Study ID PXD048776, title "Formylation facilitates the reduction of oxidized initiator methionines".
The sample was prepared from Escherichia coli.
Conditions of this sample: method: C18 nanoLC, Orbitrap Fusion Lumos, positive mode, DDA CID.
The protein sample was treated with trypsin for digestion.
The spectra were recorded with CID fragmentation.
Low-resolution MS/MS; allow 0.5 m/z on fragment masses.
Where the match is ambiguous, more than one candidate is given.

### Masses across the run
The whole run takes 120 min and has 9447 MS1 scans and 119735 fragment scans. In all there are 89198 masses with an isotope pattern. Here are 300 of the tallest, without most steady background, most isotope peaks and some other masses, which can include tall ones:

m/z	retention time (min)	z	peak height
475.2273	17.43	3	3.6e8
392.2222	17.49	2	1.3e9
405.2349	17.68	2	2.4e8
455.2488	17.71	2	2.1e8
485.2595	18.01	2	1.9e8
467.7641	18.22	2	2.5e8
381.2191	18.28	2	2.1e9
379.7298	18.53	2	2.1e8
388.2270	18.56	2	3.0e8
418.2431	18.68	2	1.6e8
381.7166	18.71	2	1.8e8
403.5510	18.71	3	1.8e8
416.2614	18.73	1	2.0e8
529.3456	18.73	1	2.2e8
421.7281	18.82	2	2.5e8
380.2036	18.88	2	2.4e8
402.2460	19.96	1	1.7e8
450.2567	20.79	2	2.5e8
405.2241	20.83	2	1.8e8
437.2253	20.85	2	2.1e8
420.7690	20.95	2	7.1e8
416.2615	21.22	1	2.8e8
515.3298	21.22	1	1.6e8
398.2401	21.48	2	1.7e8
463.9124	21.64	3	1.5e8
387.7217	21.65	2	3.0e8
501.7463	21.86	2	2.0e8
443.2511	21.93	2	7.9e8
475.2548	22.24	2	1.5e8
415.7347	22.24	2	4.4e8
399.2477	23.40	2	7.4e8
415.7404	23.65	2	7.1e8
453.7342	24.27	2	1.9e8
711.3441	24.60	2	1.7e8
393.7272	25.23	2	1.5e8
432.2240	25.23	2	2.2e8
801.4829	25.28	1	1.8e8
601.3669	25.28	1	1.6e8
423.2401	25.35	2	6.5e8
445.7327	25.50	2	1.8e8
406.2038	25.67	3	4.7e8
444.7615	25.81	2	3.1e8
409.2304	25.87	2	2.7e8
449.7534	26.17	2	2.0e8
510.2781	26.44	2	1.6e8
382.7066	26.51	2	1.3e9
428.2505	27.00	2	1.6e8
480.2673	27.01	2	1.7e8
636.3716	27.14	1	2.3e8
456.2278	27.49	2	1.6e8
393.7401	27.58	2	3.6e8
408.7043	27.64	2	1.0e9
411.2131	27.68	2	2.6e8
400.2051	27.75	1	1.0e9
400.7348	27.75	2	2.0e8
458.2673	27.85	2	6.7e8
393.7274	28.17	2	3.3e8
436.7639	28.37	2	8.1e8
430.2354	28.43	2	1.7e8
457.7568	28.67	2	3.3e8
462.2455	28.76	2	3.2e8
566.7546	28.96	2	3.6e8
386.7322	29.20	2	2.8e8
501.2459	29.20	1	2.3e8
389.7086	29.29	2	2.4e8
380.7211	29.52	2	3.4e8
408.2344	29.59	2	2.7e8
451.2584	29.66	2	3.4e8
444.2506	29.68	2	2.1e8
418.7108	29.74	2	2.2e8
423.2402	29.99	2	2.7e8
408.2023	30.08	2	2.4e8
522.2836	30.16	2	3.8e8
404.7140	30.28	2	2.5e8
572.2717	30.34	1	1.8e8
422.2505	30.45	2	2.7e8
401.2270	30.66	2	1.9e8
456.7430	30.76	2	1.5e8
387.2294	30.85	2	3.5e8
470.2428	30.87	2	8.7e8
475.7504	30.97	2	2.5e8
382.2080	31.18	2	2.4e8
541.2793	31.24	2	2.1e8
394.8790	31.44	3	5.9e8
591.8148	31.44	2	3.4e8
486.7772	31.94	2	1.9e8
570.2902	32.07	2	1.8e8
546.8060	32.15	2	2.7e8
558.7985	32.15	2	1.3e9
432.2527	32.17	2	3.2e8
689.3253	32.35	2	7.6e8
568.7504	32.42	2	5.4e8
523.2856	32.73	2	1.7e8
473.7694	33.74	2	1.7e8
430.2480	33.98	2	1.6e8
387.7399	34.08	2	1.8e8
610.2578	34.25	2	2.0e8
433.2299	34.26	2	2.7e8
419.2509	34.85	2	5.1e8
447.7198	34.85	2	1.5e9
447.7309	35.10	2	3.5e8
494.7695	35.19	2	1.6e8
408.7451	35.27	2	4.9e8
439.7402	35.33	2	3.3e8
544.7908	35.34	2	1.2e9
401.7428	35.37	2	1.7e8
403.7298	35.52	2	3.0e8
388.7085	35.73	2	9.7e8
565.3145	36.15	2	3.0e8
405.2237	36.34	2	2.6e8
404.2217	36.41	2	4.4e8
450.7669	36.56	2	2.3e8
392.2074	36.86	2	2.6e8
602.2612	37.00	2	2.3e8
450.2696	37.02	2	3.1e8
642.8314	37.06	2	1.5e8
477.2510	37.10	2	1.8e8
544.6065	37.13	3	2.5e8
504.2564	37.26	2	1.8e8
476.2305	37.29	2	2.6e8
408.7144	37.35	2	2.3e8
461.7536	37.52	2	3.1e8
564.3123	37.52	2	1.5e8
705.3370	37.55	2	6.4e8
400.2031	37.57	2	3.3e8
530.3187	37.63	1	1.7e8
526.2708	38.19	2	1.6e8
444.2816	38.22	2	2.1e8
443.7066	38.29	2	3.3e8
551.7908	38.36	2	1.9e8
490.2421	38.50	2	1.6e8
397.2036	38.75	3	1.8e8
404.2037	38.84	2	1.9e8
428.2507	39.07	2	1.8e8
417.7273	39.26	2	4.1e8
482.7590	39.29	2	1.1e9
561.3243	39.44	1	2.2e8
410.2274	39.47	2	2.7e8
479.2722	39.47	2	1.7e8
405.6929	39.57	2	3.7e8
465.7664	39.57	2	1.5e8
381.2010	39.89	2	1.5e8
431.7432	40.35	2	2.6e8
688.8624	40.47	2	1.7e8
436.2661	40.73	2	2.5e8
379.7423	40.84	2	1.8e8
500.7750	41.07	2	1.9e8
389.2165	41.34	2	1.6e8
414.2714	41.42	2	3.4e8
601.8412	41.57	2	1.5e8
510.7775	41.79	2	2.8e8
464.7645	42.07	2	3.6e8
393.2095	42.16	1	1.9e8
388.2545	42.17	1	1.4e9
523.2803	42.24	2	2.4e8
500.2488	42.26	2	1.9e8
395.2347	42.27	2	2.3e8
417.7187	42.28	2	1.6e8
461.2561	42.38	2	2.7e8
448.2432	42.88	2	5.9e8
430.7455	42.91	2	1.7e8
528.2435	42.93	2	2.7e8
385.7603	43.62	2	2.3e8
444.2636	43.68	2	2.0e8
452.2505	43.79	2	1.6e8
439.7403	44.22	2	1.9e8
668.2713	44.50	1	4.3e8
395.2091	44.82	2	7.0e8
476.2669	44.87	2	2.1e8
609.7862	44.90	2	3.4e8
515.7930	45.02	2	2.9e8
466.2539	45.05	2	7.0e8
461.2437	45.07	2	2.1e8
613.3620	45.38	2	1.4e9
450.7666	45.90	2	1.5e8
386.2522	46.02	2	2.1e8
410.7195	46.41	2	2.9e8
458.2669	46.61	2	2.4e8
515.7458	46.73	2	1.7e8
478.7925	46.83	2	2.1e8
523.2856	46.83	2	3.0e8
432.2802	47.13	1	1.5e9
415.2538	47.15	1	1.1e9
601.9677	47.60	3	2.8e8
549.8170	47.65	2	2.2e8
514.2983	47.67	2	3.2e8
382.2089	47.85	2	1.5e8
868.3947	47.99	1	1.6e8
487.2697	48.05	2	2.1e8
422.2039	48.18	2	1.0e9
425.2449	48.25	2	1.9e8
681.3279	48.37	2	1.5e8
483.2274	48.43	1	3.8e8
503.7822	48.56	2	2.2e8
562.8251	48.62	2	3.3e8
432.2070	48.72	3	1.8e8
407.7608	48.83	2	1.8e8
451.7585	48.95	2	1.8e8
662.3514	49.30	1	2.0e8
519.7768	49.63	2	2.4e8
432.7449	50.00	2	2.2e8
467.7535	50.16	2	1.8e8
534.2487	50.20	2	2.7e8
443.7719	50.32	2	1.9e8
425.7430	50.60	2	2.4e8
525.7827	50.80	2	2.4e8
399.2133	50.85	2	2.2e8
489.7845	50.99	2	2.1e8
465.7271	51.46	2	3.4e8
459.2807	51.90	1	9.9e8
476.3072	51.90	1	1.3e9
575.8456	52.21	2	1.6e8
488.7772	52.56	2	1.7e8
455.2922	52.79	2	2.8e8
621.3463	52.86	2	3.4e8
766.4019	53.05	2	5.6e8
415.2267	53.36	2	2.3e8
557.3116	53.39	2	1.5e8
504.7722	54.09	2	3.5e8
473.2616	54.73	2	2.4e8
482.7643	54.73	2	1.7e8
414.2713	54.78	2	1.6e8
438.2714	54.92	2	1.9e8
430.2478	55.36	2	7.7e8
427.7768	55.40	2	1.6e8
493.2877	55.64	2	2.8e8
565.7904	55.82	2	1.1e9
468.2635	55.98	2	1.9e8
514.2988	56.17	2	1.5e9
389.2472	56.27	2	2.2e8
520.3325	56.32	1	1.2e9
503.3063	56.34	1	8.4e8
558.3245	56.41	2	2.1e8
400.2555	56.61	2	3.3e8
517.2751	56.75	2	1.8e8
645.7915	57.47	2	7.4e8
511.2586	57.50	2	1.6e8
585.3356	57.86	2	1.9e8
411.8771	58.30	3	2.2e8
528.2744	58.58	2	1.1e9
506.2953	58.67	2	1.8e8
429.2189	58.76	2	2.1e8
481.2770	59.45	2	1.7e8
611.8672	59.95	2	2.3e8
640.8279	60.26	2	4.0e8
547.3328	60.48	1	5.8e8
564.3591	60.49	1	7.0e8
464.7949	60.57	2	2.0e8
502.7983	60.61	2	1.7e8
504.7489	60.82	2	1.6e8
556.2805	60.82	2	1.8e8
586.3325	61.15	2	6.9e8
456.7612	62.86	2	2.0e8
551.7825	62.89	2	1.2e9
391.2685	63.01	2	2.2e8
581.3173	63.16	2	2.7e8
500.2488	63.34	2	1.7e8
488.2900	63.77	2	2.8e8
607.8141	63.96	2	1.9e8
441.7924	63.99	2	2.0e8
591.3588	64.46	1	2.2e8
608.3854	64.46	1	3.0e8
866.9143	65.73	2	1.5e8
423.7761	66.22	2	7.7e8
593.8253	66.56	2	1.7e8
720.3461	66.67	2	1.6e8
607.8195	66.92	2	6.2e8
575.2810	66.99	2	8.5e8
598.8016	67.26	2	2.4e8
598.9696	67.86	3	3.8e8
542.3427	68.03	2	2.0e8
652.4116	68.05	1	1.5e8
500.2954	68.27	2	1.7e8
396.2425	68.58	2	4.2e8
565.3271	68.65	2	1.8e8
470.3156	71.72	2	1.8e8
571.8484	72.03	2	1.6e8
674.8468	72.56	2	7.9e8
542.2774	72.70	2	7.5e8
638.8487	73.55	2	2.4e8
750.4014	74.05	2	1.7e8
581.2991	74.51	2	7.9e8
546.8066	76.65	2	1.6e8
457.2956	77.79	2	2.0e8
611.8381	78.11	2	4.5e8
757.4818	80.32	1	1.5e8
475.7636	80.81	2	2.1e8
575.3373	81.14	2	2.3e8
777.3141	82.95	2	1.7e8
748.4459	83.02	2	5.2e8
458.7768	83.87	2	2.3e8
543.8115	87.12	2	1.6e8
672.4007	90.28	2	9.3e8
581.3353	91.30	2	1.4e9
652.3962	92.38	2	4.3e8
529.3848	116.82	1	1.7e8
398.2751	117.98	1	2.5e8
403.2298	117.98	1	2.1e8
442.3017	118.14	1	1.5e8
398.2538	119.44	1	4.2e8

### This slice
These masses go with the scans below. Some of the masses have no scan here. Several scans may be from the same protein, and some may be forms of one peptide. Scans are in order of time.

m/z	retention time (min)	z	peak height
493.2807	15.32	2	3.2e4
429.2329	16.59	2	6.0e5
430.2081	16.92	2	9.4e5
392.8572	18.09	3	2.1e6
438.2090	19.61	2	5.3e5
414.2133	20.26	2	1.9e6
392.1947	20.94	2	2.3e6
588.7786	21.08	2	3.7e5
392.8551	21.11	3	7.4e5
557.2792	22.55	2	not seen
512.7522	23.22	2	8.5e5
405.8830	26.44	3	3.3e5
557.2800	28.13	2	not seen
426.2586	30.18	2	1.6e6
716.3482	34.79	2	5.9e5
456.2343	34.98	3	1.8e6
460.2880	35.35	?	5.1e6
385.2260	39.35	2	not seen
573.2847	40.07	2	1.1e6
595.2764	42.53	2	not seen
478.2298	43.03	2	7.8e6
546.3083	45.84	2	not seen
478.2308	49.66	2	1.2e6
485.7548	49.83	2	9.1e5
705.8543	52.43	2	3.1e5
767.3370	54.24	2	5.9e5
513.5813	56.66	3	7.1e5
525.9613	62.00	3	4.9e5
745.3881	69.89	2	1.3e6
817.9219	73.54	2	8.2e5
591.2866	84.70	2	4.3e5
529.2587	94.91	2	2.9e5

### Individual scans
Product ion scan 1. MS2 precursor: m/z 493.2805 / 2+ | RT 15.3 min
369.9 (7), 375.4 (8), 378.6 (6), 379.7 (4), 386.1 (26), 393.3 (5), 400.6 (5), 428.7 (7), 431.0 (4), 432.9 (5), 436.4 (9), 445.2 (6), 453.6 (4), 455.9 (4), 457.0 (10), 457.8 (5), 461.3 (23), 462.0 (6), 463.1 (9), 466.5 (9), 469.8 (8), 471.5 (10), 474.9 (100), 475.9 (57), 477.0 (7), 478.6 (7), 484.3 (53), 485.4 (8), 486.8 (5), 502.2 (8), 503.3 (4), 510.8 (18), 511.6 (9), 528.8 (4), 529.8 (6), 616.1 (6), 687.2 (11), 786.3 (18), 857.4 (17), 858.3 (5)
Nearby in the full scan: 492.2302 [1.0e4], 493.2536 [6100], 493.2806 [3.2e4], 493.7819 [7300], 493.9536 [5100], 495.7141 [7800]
Interpretation: KAVANAQQR
Match probability: 98%
Protein: Uncharacterized electron transport protein YkgF (ykgF, P77536)
Assignments: 431.0 (y3); 484.3 (p-H2O++); 502.2 (y4); 616.1 (y5); 687.2 (y6); 786.3 (y7); 857.4 (y8); 858.3 (y8 13C)

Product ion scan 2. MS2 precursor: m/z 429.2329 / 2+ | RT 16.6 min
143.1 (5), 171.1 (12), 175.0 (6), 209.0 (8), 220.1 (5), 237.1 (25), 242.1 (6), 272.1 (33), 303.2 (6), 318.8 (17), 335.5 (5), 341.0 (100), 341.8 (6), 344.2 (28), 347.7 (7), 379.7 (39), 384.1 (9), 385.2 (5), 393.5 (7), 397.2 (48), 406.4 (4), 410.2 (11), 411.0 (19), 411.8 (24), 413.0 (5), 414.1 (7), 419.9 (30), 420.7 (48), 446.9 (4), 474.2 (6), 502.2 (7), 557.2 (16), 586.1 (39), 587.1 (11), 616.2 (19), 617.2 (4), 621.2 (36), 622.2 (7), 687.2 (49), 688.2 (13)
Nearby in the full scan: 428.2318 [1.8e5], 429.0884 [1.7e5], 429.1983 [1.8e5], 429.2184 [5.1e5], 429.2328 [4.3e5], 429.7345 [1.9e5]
Relative to scan 1, the neutral mass is about 128.10 Da lighter. The peaks in common include that scan's y4, y5 and y6. Shifted by that mass: that scan's y3 to 303.2 (y2 here).
Interpretation: AVANAQQR
Match probability: 99%
Protein: Uncharacterized electron transport protein YkgF (ykgF, P77536)
Assignments: 143.1 (a2); 171.1 (b2); 175.0 (y1); 242.1 (b3); 303.2 (y2); 344.2 (y6++); 410.2 (b5-NH3); 414.1 (y3-NH3); 502.2 (y4); 616.2 (y5); 617.2 (y5 13C); 687.2 (y6); 688.2 (y6 13C)

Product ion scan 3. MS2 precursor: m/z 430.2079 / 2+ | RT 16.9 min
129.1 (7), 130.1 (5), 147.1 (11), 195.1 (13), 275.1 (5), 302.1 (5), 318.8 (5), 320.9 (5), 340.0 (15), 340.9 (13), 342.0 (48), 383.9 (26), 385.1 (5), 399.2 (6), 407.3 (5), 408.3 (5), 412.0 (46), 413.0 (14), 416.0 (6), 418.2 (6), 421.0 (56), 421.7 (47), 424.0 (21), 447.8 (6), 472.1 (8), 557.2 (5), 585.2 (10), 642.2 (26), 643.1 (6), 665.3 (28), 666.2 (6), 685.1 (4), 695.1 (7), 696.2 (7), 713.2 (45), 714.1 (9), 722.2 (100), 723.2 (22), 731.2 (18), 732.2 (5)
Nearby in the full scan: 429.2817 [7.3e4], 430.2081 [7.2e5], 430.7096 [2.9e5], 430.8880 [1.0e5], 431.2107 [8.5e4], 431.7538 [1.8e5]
Interpretation: HGNM(diox)LGAK
Match probability: 85%
Protein: Alanine--tRNA ligase (alaS, P00957)
Assignments: 129.1 (y1-H2O); 147.1 (y1); 195.1 (b2 or y4++); 275.1 (y3); 421.0 (p-H2O++); 472.1 (b4); 557.2 (a5); 585.2 (b5); 642.2 (b6); 643.1 (b6 13C); 665.3 (y6); 666.2 (y6 13C); 695.1 (b7-H2O); 713.2 (b7); 714.1 (b7 13C); 722.2 (y7); 723.2 (y7 13C)

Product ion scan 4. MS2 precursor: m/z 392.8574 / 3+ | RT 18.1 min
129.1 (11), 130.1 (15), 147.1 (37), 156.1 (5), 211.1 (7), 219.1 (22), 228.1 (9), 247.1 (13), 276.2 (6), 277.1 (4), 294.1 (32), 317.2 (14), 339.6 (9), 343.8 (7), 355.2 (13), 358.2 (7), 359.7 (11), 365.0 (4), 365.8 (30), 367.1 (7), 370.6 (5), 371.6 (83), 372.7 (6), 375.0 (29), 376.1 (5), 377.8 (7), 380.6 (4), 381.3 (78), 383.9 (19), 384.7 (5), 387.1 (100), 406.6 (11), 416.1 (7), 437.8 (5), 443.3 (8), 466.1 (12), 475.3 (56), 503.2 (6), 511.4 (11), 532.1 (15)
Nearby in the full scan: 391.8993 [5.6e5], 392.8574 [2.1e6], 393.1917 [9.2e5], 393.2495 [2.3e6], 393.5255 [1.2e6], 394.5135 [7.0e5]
Interpretation: LNHSATHLM(ox)H
Match probability: 95%
Protein: Alanine--tRNA ligase (alaS, P00957)
Assignments: 156.1 (y1); 211.1 (b2-NH3); 219.1 (y5+++); 228.1 (b2); 317.2 (y8+++); 381.3 (b7++); 387.1 (p-H2O+++); 406.6 (y7++); 416.1 (y3); 437.8 (b8++); 475.3 (y8++); 511.4 (b9++); 532.1 (y9++)

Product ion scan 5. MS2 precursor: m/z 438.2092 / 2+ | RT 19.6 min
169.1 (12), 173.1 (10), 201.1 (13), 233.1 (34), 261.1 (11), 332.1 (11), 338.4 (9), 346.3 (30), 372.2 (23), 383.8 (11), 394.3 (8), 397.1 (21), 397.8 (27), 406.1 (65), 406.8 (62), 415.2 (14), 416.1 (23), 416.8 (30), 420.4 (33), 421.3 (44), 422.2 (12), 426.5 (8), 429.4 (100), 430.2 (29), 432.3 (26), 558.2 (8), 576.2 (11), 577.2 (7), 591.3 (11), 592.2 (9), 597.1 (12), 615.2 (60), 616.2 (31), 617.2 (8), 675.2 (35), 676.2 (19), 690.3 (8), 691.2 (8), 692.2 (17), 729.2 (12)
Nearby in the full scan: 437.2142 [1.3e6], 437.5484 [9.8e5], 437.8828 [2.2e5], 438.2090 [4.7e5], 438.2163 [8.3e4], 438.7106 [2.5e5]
Interpretation: M(ox)IAEMHK
Match probability: 99%
Protein: Cysteine--tRNA ligase (cysS, Q8XCT9)
Assignments: 233.1 (a2); 261.1 (b2); 332.1 (b3); 397.1 (y3-H2O); 415.2 (y3); 429.4 (p-H2O++); 597.1 (y5-H2O); 615.2 (y5); 616.2 (y5 13C); 729.2 (b6)

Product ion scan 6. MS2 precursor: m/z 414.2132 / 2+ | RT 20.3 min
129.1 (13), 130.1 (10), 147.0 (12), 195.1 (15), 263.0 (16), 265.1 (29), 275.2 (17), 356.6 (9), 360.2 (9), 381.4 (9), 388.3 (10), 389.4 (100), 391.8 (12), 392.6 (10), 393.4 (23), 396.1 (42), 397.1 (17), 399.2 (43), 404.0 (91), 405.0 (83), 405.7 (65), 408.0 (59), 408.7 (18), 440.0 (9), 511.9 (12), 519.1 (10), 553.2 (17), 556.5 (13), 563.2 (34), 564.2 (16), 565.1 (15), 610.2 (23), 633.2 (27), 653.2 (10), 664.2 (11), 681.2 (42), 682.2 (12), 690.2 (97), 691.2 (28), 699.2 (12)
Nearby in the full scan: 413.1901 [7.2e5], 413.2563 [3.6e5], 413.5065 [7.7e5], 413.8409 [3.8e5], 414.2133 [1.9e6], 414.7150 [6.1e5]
Against scan 3, the neutral mass is about 31.99 Da lighter. Recurring here: that scan's y1 and y3. Shifted by that mass: that scan's b4 to 440.0, b5 to 553.2, b6 to 610.2, b7 to 681.2, y6 to 633.2.
Interpretation: HGNMLGAK
Match probability: 99%
Protein: Alanine--tRNA ligase (alaS, P00957)
Assignments: 147.0 (y1); 195.1 (b2); 275.2 (y3); 388.3 (y4); 440.0 (b4); 519.1 (y5); 553.2 (b5); 610.2 (b6); 633.2 (y6); 653.2 (a7); 664.2 (b7-NH3); 681.2 (b7); 682.2 (b7 13C); 690.2 (y7); 691.2 (y7 13C)

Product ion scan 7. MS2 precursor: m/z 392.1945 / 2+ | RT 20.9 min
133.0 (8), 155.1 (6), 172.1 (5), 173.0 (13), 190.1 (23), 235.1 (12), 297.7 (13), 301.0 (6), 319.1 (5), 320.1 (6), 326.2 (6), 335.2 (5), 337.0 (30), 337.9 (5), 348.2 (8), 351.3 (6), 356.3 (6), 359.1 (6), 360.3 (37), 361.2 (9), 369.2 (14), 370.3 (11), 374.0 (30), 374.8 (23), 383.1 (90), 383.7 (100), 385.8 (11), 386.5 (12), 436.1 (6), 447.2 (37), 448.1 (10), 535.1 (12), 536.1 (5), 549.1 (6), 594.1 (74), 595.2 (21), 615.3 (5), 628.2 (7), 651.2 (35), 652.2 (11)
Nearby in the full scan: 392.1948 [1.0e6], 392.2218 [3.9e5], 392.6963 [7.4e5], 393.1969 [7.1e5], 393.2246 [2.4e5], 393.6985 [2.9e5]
Interpretation: HPLVM(ox)GN
Match probability: 99%
Protein: Triosephosphate isomerase (tpiA, P0A860)
Assignments: 133.0 (y1); 172.1 (y2-H2O); 173.0 (y2-NH3); 190.1 (y2); 235.1 (b2); 297.7 (b5++); 319.1 (y3-H2O); 337.0 (y3); 348.2 (b3); 383.1 (p-H2O++); 436.1 (y4); 447.2 (b4); 448.1 (b4 13C); 549.1 (y5); 594.1 (b5); 595.2 (b5 13C); 651.2 (b6); 652.2 (b6 13C)

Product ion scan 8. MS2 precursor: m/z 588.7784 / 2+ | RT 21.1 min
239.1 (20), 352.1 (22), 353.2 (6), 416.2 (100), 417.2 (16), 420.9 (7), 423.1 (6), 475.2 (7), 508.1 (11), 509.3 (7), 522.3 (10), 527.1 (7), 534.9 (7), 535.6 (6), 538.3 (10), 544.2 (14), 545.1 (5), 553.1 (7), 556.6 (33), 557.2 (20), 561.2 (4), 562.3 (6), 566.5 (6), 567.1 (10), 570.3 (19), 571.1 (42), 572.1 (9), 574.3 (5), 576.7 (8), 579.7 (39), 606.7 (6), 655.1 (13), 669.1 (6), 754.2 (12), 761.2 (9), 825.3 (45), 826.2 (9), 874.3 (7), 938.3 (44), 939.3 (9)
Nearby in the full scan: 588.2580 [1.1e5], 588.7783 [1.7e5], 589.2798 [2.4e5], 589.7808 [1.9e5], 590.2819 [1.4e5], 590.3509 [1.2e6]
Interpretation: THIAVM(ox)GM(ox)ER
Match probability: 99%
Protein: Uncharacterized electron transport protein YkgF (ykgF, P77536)
Assignments: 239.1 (b2); 352.1 (b3); 353.2 (b3 13C); 423.1 (b4); 508.1 (y4); 522.3 (b5); 538.3 (y9++); 579.7 (p-H2O++); 655.1 (y5); 669.1 (b6); 754.2 (y6); 825.3 (y7); 826.2 (y7 13C); 938.3 (y8); 939.3 (y8 13C)

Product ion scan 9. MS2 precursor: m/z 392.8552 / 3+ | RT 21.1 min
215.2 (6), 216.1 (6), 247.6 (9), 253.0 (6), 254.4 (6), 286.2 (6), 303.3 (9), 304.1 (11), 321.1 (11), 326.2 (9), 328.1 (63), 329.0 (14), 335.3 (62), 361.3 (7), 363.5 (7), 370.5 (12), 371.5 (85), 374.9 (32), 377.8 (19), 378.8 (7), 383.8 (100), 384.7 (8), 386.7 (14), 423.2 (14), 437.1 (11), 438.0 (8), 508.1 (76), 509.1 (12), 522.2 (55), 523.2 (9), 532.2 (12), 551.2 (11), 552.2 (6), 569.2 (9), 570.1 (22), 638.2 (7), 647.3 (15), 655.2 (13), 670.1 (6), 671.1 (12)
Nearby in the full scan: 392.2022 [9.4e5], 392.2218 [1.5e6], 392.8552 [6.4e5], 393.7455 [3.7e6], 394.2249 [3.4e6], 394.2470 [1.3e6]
The same neutral mass as scan 8, at another charge and at about the same time. Shared peaks include that scan's b4, b5, y4 and y5.
Interpretation: THIAVM(ox)GM(ox)ER
Match probability: 99%
Protein: Uncharacterized electron transport protein YkgF (ykgF, P77536)
Assignments: 286.2 (y2-H2O); 304.1 (y2); 326.2 (b6-H2O++); 328.1 (y5++); 335.3 (b6++); 377.8 (y6++); 423.2 (b4); 437.1 (b8++); 508.1 (y4); 509.1 (y4 13C); 522.2 (b5); 523.2 (b5 13C); 638.2 (y5-NH3); 655.2 (y5)

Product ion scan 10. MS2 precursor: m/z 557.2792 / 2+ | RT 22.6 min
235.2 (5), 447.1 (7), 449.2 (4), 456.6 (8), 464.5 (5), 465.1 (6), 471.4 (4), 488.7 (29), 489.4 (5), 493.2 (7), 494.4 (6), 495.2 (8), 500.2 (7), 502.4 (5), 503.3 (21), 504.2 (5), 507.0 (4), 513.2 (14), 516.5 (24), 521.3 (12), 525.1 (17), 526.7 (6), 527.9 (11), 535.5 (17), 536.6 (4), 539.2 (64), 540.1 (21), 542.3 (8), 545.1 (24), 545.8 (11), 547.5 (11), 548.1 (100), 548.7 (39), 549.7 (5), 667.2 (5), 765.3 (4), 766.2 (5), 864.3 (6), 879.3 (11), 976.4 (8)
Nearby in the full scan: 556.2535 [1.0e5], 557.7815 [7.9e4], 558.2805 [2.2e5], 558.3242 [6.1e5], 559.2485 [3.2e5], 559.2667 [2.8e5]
Compared with scan 7, this peptide measures about 330.17 Da heavier. Recurring here: scan 7's b2. Moved by the same mass: scan 7's y4 to 766.2 (y6 here), y5 to 879.3 (y7 here).
Interpretation: HPLVM(diox)GNWK
Match probability: 75%
Close rivals: HPLVMGNW(diox)K (prob. 15%)
Protein: Triosephosphate isomerase (tpiA, P0A860)
Assignments (best match): 235.2 (b2); 488.7 (y8++); 548.1 (p-H2O++); 766.2 (y6); 879.3 (y7); 976.4 (y8)

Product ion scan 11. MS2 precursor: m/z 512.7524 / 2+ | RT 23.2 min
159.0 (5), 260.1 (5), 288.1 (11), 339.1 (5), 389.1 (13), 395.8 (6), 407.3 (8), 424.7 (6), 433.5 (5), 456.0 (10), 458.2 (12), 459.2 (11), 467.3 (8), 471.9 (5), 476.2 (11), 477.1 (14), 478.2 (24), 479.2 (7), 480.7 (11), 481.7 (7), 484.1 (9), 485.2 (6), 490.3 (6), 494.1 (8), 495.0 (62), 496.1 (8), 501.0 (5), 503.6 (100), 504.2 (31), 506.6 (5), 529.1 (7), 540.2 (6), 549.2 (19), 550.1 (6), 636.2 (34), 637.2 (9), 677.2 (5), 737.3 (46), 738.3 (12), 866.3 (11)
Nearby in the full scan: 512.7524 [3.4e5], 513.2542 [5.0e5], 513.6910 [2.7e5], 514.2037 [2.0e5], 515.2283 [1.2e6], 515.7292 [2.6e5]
Interpretation: TGETSAAM(ox)LK
Match probability: 99%
Protein: Triosephosphate isomerase (tpiA, P0A860)
Assignments: 159.0 (b2); 288.1 (b3); 389.1 (b4); 407.3 (y3); 424.7 (y8-H2O++); 458.2 (b5-H2O); 476.2 (b5); 478.2 (y4); 479.2 (y4 13C); 503.6 (p-H2O++); 529.1 (b6-H2O); 549.2 (y5); 550.1 (y5 13C); 636.2 (y6); 637.2 (y6 13C); 737.3 (y7); 738.3 (y7 13C); 866.3 (y8)

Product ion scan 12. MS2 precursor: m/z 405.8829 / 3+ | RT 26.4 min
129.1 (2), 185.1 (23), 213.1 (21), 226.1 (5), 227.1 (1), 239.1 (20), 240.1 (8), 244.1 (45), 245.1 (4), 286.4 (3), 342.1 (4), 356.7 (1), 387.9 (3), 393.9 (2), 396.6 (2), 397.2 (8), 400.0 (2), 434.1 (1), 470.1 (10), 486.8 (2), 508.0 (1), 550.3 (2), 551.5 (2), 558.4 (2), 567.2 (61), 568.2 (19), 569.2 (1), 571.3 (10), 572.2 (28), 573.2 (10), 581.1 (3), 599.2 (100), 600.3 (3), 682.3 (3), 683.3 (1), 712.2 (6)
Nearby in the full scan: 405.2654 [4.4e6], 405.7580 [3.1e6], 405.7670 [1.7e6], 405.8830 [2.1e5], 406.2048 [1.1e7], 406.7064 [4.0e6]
Interpretation: DQDREVLVNK
Match probability: 60%
Protein: Phosphotransferase RcsD (rcsD, P39838), if the peptide is right
Assignments: 129.1 (y1-H2O); 226.1 (b2-H2O); 244.1 (b2); 400.0 (p-H2O+++); 572.2 (y5); 573.2 (y5 13C)

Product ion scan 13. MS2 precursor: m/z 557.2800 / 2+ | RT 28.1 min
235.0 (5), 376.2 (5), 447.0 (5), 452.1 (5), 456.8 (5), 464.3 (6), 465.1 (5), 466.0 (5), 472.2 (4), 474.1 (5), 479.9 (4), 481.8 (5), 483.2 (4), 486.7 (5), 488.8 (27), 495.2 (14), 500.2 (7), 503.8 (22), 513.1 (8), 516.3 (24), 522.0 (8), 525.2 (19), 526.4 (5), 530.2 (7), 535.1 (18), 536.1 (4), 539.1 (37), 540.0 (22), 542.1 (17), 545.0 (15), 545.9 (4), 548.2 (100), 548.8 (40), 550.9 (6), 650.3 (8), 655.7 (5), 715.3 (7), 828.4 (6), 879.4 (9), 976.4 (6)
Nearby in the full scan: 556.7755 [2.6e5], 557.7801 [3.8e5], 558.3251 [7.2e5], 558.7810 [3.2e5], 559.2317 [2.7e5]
Interpretation: HPLVM(diox)GNWK
Match probability: 65%
Close rivals: HPLVMGNW(diox)K (prob. 20%)
Protein: Triosephosphate isomerase (tpiA, P0A860)
Assignments (best match): 235.0 (b2); 488.8 (y8++); 548.2 (p-H2O++); 879.4 (y7); 976.4 (y8)

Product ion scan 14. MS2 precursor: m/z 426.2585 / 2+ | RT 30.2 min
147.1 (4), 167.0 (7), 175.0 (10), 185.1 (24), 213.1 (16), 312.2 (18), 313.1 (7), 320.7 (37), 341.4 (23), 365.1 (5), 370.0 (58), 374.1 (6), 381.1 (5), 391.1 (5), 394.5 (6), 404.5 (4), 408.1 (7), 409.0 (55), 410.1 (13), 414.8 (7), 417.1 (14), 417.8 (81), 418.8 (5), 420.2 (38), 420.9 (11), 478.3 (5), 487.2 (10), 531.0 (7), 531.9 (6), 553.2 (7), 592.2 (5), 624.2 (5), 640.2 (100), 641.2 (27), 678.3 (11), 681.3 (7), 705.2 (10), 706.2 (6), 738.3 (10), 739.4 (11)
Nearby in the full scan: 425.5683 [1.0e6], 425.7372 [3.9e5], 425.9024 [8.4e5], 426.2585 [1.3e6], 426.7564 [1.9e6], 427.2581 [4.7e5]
Interpretation: LGGHLNIK
Match probability: 99%
Protein: Phosphotransferase RcsD (rcsD, P39838)
Assignments: 147.1 (y1); 341.4 (y6++); 365.1 (b4); 370.0 (y7++); 374.1 (y3); 417.1 (p-H2O++); 478.3 (b5); 487.2 (y4); 592.2 (b6); 624.2 (y5); 681.3 (y6); 705.2 (b7); 706.2 (b7 13C); 738.3 (y7)

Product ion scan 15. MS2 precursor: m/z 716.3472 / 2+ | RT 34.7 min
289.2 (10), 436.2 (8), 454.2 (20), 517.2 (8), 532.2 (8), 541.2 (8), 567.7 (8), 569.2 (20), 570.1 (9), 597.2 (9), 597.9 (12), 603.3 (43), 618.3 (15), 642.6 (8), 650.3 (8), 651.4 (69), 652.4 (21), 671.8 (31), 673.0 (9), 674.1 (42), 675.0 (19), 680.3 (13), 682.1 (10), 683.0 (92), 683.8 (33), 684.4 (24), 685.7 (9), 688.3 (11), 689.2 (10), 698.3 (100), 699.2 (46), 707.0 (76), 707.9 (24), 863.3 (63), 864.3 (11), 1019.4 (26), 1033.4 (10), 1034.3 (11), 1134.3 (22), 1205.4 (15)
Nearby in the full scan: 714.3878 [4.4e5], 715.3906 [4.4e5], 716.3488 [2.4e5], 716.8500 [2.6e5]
Interpretation: LIADGVM(ox)PSNENR
Match probability: 95%
Protein: Alanine--tRNA ligase (alaS, P00957)
Assignments: 289.2 (y2); 532.2 (y4); 541.2 (a6); 567.7 (y10++); 569.2 (b6); 570.1 (b6 13C); 603.3 (y11++); 688.3 (a7); 698.3 (b7-H2O); 699.2 (b7-H2O 13C); 707.0 (p-H2O++); 863.3 (y7); 864.3 (y7 13C); 1019.4 (y9); 1134.3 (y10); 1205.4 (y11)

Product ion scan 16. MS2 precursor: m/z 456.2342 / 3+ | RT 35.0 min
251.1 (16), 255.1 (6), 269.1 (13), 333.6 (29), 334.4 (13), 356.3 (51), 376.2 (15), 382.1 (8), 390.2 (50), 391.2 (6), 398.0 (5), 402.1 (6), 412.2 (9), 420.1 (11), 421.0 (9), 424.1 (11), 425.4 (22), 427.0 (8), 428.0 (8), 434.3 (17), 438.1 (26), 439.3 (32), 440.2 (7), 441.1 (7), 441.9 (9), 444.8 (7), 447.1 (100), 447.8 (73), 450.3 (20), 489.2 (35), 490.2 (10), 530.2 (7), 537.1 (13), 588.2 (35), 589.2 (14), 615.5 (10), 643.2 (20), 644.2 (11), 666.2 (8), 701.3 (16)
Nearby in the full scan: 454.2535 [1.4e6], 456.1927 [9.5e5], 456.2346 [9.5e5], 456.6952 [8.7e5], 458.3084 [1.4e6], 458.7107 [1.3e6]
Interpretation: HM(diox)VHELVSNLR
Match probability: 85%
Protein: Triosephosphate isomerase (tpiA, P0A860)
Assignments: 269.1 (b4++); 333.6 (b5++); 356.3 (y9+++); 382.1 (b3-H2O); 390.2 (b6++); 402.1 (y3); 450.3 (p-H2O+++); 489.2 (y4); 490.2 (y4 13C); 537.1 (b4); 588.2 (y5); 589.2 (y5 13C); 615.5 (y10++); 666.2 (b5); 701.3 (y6)

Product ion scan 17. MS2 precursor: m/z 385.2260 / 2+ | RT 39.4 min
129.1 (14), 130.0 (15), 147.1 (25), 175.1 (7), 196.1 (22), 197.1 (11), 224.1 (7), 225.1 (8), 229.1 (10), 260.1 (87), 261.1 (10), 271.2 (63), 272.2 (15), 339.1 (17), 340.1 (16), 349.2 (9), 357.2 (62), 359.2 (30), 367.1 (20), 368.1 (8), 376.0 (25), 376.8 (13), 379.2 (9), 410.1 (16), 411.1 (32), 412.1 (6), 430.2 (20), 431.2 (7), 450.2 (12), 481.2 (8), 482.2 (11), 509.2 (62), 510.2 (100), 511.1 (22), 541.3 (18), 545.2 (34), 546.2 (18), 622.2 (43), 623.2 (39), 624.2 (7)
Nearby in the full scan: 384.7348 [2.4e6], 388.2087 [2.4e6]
Interpretation: (pyro)-QIDAVLK
Match probability: 99%
Protein: Triosephosphate isomerase (tpiA, P0A860)
Assignments: 129.1 (y1-H2O); 130.0 (y1-NH3); 147.1 (y1); 225.1 (b2); 260.1 (y2); 340.1 (b3); 359.2 (y3); 376.0 (p-H2O++); 411.1 (b4); 412.1 (b4 13C); 430.2 (y4); 431.2 (y4 13C); 482.2 (a5); 510.2 (b5); 511.1 (b5 13C); 545.2 (y5)

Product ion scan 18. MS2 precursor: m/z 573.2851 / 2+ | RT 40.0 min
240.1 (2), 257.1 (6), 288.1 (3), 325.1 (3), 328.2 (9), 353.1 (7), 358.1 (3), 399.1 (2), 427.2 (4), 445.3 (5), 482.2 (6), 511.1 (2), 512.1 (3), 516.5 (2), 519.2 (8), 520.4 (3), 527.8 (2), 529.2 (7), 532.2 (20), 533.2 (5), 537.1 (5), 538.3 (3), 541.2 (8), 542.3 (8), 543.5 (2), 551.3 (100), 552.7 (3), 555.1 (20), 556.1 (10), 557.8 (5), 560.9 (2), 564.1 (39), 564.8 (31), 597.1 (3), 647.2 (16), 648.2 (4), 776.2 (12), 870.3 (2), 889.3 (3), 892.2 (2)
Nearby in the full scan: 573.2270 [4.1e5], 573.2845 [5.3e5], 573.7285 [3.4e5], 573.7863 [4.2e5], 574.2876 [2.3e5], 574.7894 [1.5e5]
Interpretation: QQIEDPIM(ox)R
Match probability: 99%
Protein: Uncharacterized electron transport protein YkgF (ykgF, P77536)
Assignments: 240.1 (b2-NH3); 257.1 (b2); 353.1 (b3-NH3); 445.3 (y7++); 482.2 (b4-NH3); 532.2 (y4); 533.2 (y4 13C); 564.1 (p-H2O++); 597.1 (b5-NH3); 647.2 (y5); 648.2 (y5 13C); 776.2 (y6); 889.3 (y7)

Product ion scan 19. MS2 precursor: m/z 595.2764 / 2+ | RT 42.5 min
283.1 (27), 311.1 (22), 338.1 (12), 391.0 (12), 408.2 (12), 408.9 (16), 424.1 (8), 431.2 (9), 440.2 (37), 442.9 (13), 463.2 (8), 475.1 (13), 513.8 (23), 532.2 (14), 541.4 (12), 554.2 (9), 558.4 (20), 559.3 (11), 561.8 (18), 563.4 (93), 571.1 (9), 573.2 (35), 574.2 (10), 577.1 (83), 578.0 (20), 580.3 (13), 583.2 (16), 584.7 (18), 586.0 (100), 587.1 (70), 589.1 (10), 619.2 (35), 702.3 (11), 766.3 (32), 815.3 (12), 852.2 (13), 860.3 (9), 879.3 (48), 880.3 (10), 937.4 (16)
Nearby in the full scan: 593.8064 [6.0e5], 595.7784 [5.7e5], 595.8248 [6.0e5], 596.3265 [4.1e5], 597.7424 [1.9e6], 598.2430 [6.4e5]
Interpretation: YFLM(ox)SGHYR
Match probability: 99%
Protein: Cysteine--tRNA ligase (cysS, Q8XCT9)
Assignments: 283.1 (a2); 311.1 (b2); 338.1 (y2); 424.1 (b3); 440.2 (y7++); 475.1 (y3); 513.8 (y8++); 532.2 (y4); 571.1 (b4); 586.0 (p-H2O++); 619.2 (y5); 766.3 (y6); 852.2 (b7); 879.3 (y7); 880.3 (y7 13C)

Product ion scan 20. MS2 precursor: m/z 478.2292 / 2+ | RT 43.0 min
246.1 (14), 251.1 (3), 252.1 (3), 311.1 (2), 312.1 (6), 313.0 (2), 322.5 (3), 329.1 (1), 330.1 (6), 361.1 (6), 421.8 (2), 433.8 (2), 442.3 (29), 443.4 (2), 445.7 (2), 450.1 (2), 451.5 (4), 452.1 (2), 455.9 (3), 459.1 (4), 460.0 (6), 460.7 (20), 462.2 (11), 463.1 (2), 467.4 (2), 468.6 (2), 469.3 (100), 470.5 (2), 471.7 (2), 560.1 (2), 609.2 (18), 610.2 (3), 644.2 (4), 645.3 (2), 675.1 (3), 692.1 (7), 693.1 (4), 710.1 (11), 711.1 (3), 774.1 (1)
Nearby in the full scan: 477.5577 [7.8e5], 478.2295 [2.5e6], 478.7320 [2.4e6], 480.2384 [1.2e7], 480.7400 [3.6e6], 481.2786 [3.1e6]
Interpretation: QW(diox)FTDVK
Match probability: 90%
Protein: Large ribosomal subunit protein bL21 (rplU, P0AG49)
Assignments: 246.1 (y2); 330.1 (b2-NH3); 361.1 (y3); 462.2 (y4); 463.1 (y4 13C); 469.3 (p-H2O++); 609.2 (y5); 610.2 (y5 13C); 692.1 (b5-H2O); 710.1 (b5); 711.1 (b5 13C)

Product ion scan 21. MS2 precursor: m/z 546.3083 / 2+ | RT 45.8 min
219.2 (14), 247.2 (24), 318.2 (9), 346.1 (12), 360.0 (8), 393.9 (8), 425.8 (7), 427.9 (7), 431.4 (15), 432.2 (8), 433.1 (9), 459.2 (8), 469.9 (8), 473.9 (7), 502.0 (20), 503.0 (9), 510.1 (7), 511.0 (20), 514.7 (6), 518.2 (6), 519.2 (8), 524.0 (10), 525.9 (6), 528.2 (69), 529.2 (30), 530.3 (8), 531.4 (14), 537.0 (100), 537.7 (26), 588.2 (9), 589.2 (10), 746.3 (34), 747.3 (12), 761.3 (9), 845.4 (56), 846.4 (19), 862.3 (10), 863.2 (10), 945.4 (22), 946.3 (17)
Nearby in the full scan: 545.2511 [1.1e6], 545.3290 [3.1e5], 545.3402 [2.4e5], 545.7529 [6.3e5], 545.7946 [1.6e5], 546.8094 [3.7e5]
Interpretation: VFVSEAQAIK
Match probability: 99%
Protein: D-xylonate dehydratase YagF (yagF, P77596)
Assignments: 219.2 (a2); 247.2 (b2); 318.2 (a3); 346.1 (b3); 433.1 (b4); 459.2 (y4); 537.0 (p-H2O++); 746.3 (y7); 747.3 (y7 13C); 761.3 (b7); 845.4 (y8); 846.4 (y8 13C); 945.4 (b9)

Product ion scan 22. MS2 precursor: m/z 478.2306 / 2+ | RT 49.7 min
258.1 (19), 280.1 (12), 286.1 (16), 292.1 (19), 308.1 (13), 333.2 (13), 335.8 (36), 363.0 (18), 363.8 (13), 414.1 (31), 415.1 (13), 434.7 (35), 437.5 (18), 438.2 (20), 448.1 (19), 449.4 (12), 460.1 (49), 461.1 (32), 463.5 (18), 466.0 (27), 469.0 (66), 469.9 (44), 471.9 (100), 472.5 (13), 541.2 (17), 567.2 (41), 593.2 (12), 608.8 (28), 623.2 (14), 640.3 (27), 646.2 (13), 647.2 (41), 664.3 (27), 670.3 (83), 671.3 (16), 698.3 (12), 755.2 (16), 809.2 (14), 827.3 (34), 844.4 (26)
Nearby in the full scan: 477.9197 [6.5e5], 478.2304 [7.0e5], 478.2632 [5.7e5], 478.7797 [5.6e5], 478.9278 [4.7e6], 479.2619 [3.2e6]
Interpretation: GAM(diox)ALFGEK
Match probability: 90%
Protein: Alanine--tRNA ligase (alaS, P00957)
Assignments: 258.1 (y2-H2O); 292.1 (b3); 333.2 (y3); 363.0 (b4); 414.1 (y7++); 469.0 (p-H2O++); 593.2 (y5); 623.2 (b6); 646.2 (y6-H2O); 664.3 (y6); 809.2 (b8); 827.3 (y7)

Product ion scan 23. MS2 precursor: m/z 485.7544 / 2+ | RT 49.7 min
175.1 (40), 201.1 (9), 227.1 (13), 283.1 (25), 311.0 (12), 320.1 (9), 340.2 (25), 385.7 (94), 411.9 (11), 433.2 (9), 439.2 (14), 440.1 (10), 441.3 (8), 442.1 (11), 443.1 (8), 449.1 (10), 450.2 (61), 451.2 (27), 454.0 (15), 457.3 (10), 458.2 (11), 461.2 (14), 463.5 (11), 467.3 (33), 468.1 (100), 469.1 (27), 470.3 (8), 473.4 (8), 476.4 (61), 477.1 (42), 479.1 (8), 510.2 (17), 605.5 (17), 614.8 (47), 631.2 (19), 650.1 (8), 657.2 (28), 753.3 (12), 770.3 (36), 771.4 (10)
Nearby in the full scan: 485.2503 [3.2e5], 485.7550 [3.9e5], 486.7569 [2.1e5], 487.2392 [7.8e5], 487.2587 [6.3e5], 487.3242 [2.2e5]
Interpretation: AELM(ox)AVLAH
Match probability: 99%
Protein: Biosynthetic arginine decarboxylase (speA, Q8XCX9)
Assignments: 201.1 (b2); 227.1 (y2); 340.2 (y3); 385.7 (y7++); 439.2 (y4); 450.2 (y8++); 461.2 (b4); 476.4 (p-H2O++); 510.2 (y5); 631.2 (b6); 657.2 (y6); 770.3 (y7); 771.4 (y7 13C)

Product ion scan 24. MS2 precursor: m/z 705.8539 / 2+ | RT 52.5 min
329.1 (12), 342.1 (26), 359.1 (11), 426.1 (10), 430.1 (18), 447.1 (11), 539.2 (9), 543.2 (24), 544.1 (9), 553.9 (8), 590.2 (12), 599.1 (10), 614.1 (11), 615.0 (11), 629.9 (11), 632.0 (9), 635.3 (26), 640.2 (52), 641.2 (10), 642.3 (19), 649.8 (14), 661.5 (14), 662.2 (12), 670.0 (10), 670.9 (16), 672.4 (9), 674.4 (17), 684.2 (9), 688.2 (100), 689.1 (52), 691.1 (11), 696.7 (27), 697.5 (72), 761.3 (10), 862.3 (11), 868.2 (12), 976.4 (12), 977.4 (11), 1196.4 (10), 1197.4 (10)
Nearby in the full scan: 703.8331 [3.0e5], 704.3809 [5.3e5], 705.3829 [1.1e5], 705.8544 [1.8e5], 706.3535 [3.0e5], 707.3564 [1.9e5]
Interpretation: LTGYNTW(diox)LTGPR
Match probability: 90%
Protein: Uncharacterized electron transport protein YkgF (ykgF, P77536)
Assignments: 329.1 (y3); 430.1 (y4); 543.2 (y5); 544.1 (y5 13C); 640.2 (y11-H2O++); 696.7 (p-H2O++); 761.3 (y6); 862.3 (y7); 868.2 (b7); 976.4 (y8); 1196.4 (y10)

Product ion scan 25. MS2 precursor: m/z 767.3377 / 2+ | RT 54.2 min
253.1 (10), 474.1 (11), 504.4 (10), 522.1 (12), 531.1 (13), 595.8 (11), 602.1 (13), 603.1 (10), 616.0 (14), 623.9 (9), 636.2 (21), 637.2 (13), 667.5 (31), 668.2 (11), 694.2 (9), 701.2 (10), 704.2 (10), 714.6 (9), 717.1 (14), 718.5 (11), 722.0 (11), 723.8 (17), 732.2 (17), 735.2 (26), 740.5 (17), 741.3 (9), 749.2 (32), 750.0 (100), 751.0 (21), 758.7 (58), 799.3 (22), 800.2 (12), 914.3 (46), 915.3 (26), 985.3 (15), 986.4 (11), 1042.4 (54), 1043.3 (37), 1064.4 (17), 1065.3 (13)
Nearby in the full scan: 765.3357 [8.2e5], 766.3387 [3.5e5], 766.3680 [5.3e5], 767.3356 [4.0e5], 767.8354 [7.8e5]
Interpretation: EASGFGADYNAM(diox)IR
Match probability: 85%
Protein: Alanine--tRNA ligase (alaS, P00957)
Assignments: 474.1 (b5-H2O); 522.1 (y4); 531.1 (b6-H2O); 602.1 (b7-H2O); 623.9 (y11++); 636.2 (y5); 667.5 (y12++); 735.2 (b8); 758.7 (p-H2O++); 799.3 (y6); 800.2 (y6 13C); 914.3 (y7); 915.3 (y7 13C); 985.3 (y8); 986.4 (y8 13C); 1042.4 (y9); 1043.3 (y9 13C)

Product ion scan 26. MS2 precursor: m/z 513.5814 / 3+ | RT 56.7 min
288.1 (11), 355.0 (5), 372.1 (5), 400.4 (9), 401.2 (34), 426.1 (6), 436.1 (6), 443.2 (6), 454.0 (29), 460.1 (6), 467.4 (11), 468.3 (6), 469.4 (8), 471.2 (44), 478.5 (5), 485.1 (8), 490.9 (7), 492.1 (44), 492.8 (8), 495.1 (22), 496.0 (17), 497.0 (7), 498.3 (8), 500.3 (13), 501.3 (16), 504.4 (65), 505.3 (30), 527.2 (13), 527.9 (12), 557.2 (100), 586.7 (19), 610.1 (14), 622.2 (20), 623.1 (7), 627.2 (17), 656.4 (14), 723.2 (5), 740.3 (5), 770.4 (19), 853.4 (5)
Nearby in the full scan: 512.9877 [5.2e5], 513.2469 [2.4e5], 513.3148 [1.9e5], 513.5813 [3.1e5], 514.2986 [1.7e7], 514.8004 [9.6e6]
Interpretation: M(ox)FAYANSHPGLWK via the M+1 peak
Match probability: 55%
Protein: Uncharacterized electron transport protein YkgF (ykgF, P77536), if the peptide is right
Assignments: 401.2 (b7++); 501.3 (a4); 586.7 (y10++); 622.2 (y11++)

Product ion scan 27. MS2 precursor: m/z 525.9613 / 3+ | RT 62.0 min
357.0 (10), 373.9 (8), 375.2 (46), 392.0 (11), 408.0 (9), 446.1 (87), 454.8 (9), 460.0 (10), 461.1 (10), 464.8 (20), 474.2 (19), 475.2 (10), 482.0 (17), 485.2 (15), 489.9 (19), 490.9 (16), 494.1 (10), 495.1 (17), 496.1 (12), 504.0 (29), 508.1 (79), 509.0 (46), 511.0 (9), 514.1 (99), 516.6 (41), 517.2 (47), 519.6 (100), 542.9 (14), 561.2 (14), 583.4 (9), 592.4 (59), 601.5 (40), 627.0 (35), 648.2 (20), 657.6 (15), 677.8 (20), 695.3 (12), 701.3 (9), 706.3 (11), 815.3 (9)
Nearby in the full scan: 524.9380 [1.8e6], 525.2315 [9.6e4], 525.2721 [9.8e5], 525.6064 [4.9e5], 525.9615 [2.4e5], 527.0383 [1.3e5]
Interpretation: KGTVLNSDISSVISR
Match probability: 99%
Protein: D-ribose pyranase (rbsD, Q8XAW8)
Assignments: 375.2 (y3); 464.8 (b9++); 474.2 (y4); 508.1 (b10++); 561.2 (y5); 592.4 (b12-H2O++); 601.5 (b12++); 648.2 (y6); 701.3 (b14++); 815.3 (b8)

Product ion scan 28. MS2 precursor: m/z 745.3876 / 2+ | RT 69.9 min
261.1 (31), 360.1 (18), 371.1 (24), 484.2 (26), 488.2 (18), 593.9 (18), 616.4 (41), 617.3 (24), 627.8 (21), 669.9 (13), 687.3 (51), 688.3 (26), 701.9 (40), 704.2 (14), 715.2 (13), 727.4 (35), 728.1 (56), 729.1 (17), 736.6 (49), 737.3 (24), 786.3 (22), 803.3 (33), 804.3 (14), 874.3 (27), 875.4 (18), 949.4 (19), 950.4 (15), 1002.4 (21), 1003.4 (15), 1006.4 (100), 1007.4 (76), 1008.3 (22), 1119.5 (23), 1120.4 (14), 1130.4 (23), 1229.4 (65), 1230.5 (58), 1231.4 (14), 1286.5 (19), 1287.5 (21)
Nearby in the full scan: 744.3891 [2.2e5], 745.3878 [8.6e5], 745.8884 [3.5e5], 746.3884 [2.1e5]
Interpretation: AGELIGM(diox)VAQQVGGK
Match probability: 90%
Protein: Alanine--tRNA ligase (alaS, P00957)
Assignments: 261.1 (y3); 360.1 (y4); 371.1 (b4); 484.2 (b5); 488.2 (y5); 616.4 (y6); 687.3 (y7); 688.3 (y7 13C); 704.2 (b7); 736.6 (p-H2O++); 786.3 (y8); 803.3 (b8); 804.3 (b8 13C); 874.3 (b9); 875.4 (b9 13C); 949.4 (y9); 950.4 (y9 13C); 1002.4 (b10); 1003.4 (b10 13C); 1006.4 (y10); 1007.4 (y10 13C); 1119.5 (y11); 1120.4 (y11 13C); 1130.4 (b11); 1229.4 (b12); 1230.5 (b12 13C); 1286.5 (b13)

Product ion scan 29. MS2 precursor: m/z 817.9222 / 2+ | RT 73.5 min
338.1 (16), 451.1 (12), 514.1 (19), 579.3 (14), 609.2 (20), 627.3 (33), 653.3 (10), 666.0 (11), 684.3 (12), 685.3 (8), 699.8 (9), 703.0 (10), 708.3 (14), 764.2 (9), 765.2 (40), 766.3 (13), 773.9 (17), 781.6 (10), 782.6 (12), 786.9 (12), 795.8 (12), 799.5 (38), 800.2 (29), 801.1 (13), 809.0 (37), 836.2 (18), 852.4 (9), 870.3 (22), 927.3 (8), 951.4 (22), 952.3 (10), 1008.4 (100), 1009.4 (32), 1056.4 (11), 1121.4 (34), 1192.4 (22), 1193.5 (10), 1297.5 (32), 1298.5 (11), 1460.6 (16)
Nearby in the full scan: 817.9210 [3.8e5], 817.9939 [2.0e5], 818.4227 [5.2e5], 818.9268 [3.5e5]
Interpretation: TEVIALGDAGEQLYR
Match probability: 99%
Protein: Fructokinase (mak, P23917)
Assignments: 338.1 (y2); 451.1 (y3); 514.1 (b5); 579.3 (y4); 609.2 (b6-H2O); 627.3 (b6); 653.3 (y12++); 684.3 (b7); 703.0 (y13++); 708.3 (y5); 765.2 (y6); 766.3 (y6 13C); 809.0 (p-H2O++); 836.2 (y7); 852.4 (b9-H2O); 870.3 (b9); 927.3 (b10); 951.4 (y8); 952.3 (y8 13C); 1008.4 (y9); 1009.4 (y9 13C); 1056.4 (b11); 1121.4 (y10); 1192.4 (y11); 1193.5 (y11 13C); 1297.5 (b13); 1298.5 (b13 13C); 1460.6 (b14)

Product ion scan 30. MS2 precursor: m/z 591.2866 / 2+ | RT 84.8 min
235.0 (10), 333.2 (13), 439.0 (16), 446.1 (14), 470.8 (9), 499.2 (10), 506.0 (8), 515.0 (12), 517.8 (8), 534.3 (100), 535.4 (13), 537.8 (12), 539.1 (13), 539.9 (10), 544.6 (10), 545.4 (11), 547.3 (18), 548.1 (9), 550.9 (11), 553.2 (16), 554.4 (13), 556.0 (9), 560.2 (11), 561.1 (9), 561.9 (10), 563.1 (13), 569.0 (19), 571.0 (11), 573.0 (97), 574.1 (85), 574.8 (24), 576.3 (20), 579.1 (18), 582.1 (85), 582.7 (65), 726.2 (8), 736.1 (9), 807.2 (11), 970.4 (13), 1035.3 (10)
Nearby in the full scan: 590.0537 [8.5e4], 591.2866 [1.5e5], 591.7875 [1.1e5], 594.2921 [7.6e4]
Interpretation: NPM(diox)DFVLWK
Match probability: 90%
Protein: Cysteine--tRNA ligase (cysS, Q8XCT9)
Assignments: 333.2 (y2); 446.1 (y3); 534.3 (y8++); 545.4 (y4); 582.1 (p-H2O++); 736.1 (b6); 807.2 (y6); 970.4 (y7); 1035.3 (b8)

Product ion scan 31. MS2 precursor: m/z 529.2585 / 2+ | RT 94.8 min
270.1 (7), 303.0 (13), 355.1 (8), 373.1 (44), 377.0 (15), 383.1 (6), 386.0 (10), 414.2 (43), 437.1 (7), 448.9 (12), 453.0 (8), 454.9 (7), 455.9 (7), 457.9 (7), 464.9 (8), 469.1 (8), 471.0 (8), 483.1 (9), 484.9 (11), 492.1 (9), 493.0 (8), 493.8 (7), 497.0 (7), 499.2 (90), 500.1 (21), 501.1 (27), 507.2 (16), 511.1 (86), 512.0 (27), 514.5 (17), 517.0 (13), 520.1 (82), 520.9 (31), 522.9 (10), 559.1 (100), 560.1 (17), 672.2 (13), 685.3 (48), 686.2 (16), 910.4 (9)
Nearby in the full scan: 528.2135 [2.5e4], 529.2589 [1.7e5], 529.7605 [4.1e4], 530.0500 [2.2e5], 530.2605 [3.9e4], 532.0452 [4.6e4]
Interpretation: GAAWLWPQE
Match probability: 98%
Protein: Fructokinase (mak, P23917)
Assignments: 355.1 (y3-H2O); 373.1 (y3); 386.0 (b4); 499.2 (b5); 500.1 (b5 13C); 520.1 (p-H2O++); 559.1 (y4); 560.1 (y4 13C); 672.2 (y5); 685.3 (b6); 686.2 (b6 13C); 910.4 (b8)

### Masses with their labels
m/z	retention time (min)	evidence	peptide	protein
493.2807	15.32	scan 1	KAVANAQQR	ykgF
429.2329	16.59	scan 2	AVANAQQR	ykgF
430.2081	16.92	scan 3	HGNM(diox)LGAK	alaS
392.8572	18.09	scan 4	LNHSATHLM(ox)H	alaS
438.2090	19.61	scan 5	M(ox)IAEMHK	cysS
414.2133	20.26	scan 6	HGNMLGAK	alaS
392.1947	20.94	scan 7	HPLVM(ox)GN	tpiA
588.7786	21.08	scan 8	THIAVM(ox)GM(ox)ER	ykgF
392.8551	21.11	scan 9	THIAVM(ox)GM(ox)ER	ykgF
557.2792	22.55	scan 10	HPLVM(diox)GNWK (site uncertain)	tpiA
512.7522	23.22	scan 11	TGETSAAM(ox)LK	tpiA
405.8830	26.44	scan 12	DQDREVLVNK (uncertain)	rcsD, if the peptide is right
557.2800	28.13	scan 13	HPLVM(diox)GNWK (site uncertain)	tpiA
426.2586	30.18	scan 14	LGGHLNIK	rcsD
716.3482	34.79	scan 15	LIADGVM(ox)PSNENR	alaS
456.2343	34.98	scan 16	HM(diox)VHELVSNLR	tpiA
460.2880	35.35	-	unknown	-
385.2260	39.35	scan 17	(pyro)-QIDAVLK	tpiA
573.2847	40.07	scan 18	QQIEDPIM(ox)R	ykgF
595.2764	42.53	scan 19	YFLM(ox)SGHYR	cysS
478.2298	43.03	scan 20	QW(diox)FTDVK	rplU
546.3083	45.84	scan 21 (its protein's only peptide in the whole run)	VFVSEAQAIK	yagF (rests on one peptide)
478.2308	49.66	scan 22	GAM(diox)ALFGEK	alaS
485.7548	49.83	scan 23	AELM(ox)AVLAH	speA
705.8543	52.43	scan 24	LTGYNTW(diox)LTGPR	ykgF
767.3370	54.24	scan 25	EASGFGADYNAM(diox)IR	alaS
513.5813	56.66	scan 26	M(ox)FAYANSHPGLWK via the M+1 peak (uncertain)	ykgF, if the peptide is right
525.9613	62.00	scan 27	KGTVLNSDISSVISR	rbsD
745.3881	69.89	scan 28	AGELIGM(diox)VAQQVGGK	alaS
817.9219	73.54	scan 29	TEVIALGDAGEQLYR	mak
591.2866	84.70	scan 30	NPM(diox)DFVLWK	cysS
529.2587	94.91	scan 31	GAAWLWPQE	mak

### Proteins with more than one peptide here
- Scans 1, 2, 8, 9, 18 and 24: 5 peptides of Uncharacterized electron transport protein YkgF (ykgF, P77536). These scans cover residues 16-33, 234-243 and 267-278 of its 475 residues. Scan 26 may belong here too.
- Scans 3, 4, 6, 15, 22, 25 and 28: 6 peptides of Alanine--tRNA ligase (alaS, P00957). These scans cover residues 294-306, 320-327, 438-451, 562-571, 640-648 and 828-842 of its 876 residues.
- Scans 5, 19 and 30: 3 peptides of Cysteine--tRNA ligase (cysS, Q8XCT9). These scans cover residues 92-98, 177-185 and 291-299 of its 461 residues.
- Scans 7, 10, 11, 13, 16 and 17: 5 peptides of Triosephosphate isomerase (tpiA, P0A860). These scans cover residues 3-11, 17-27, 75-84 and 146-152 of its 255 residues.
- Scans 29 and 31: 2 peptides of Fructokinase (mak, P23917). These scans cover residues 12-26 and 294-302 of its 302 residues.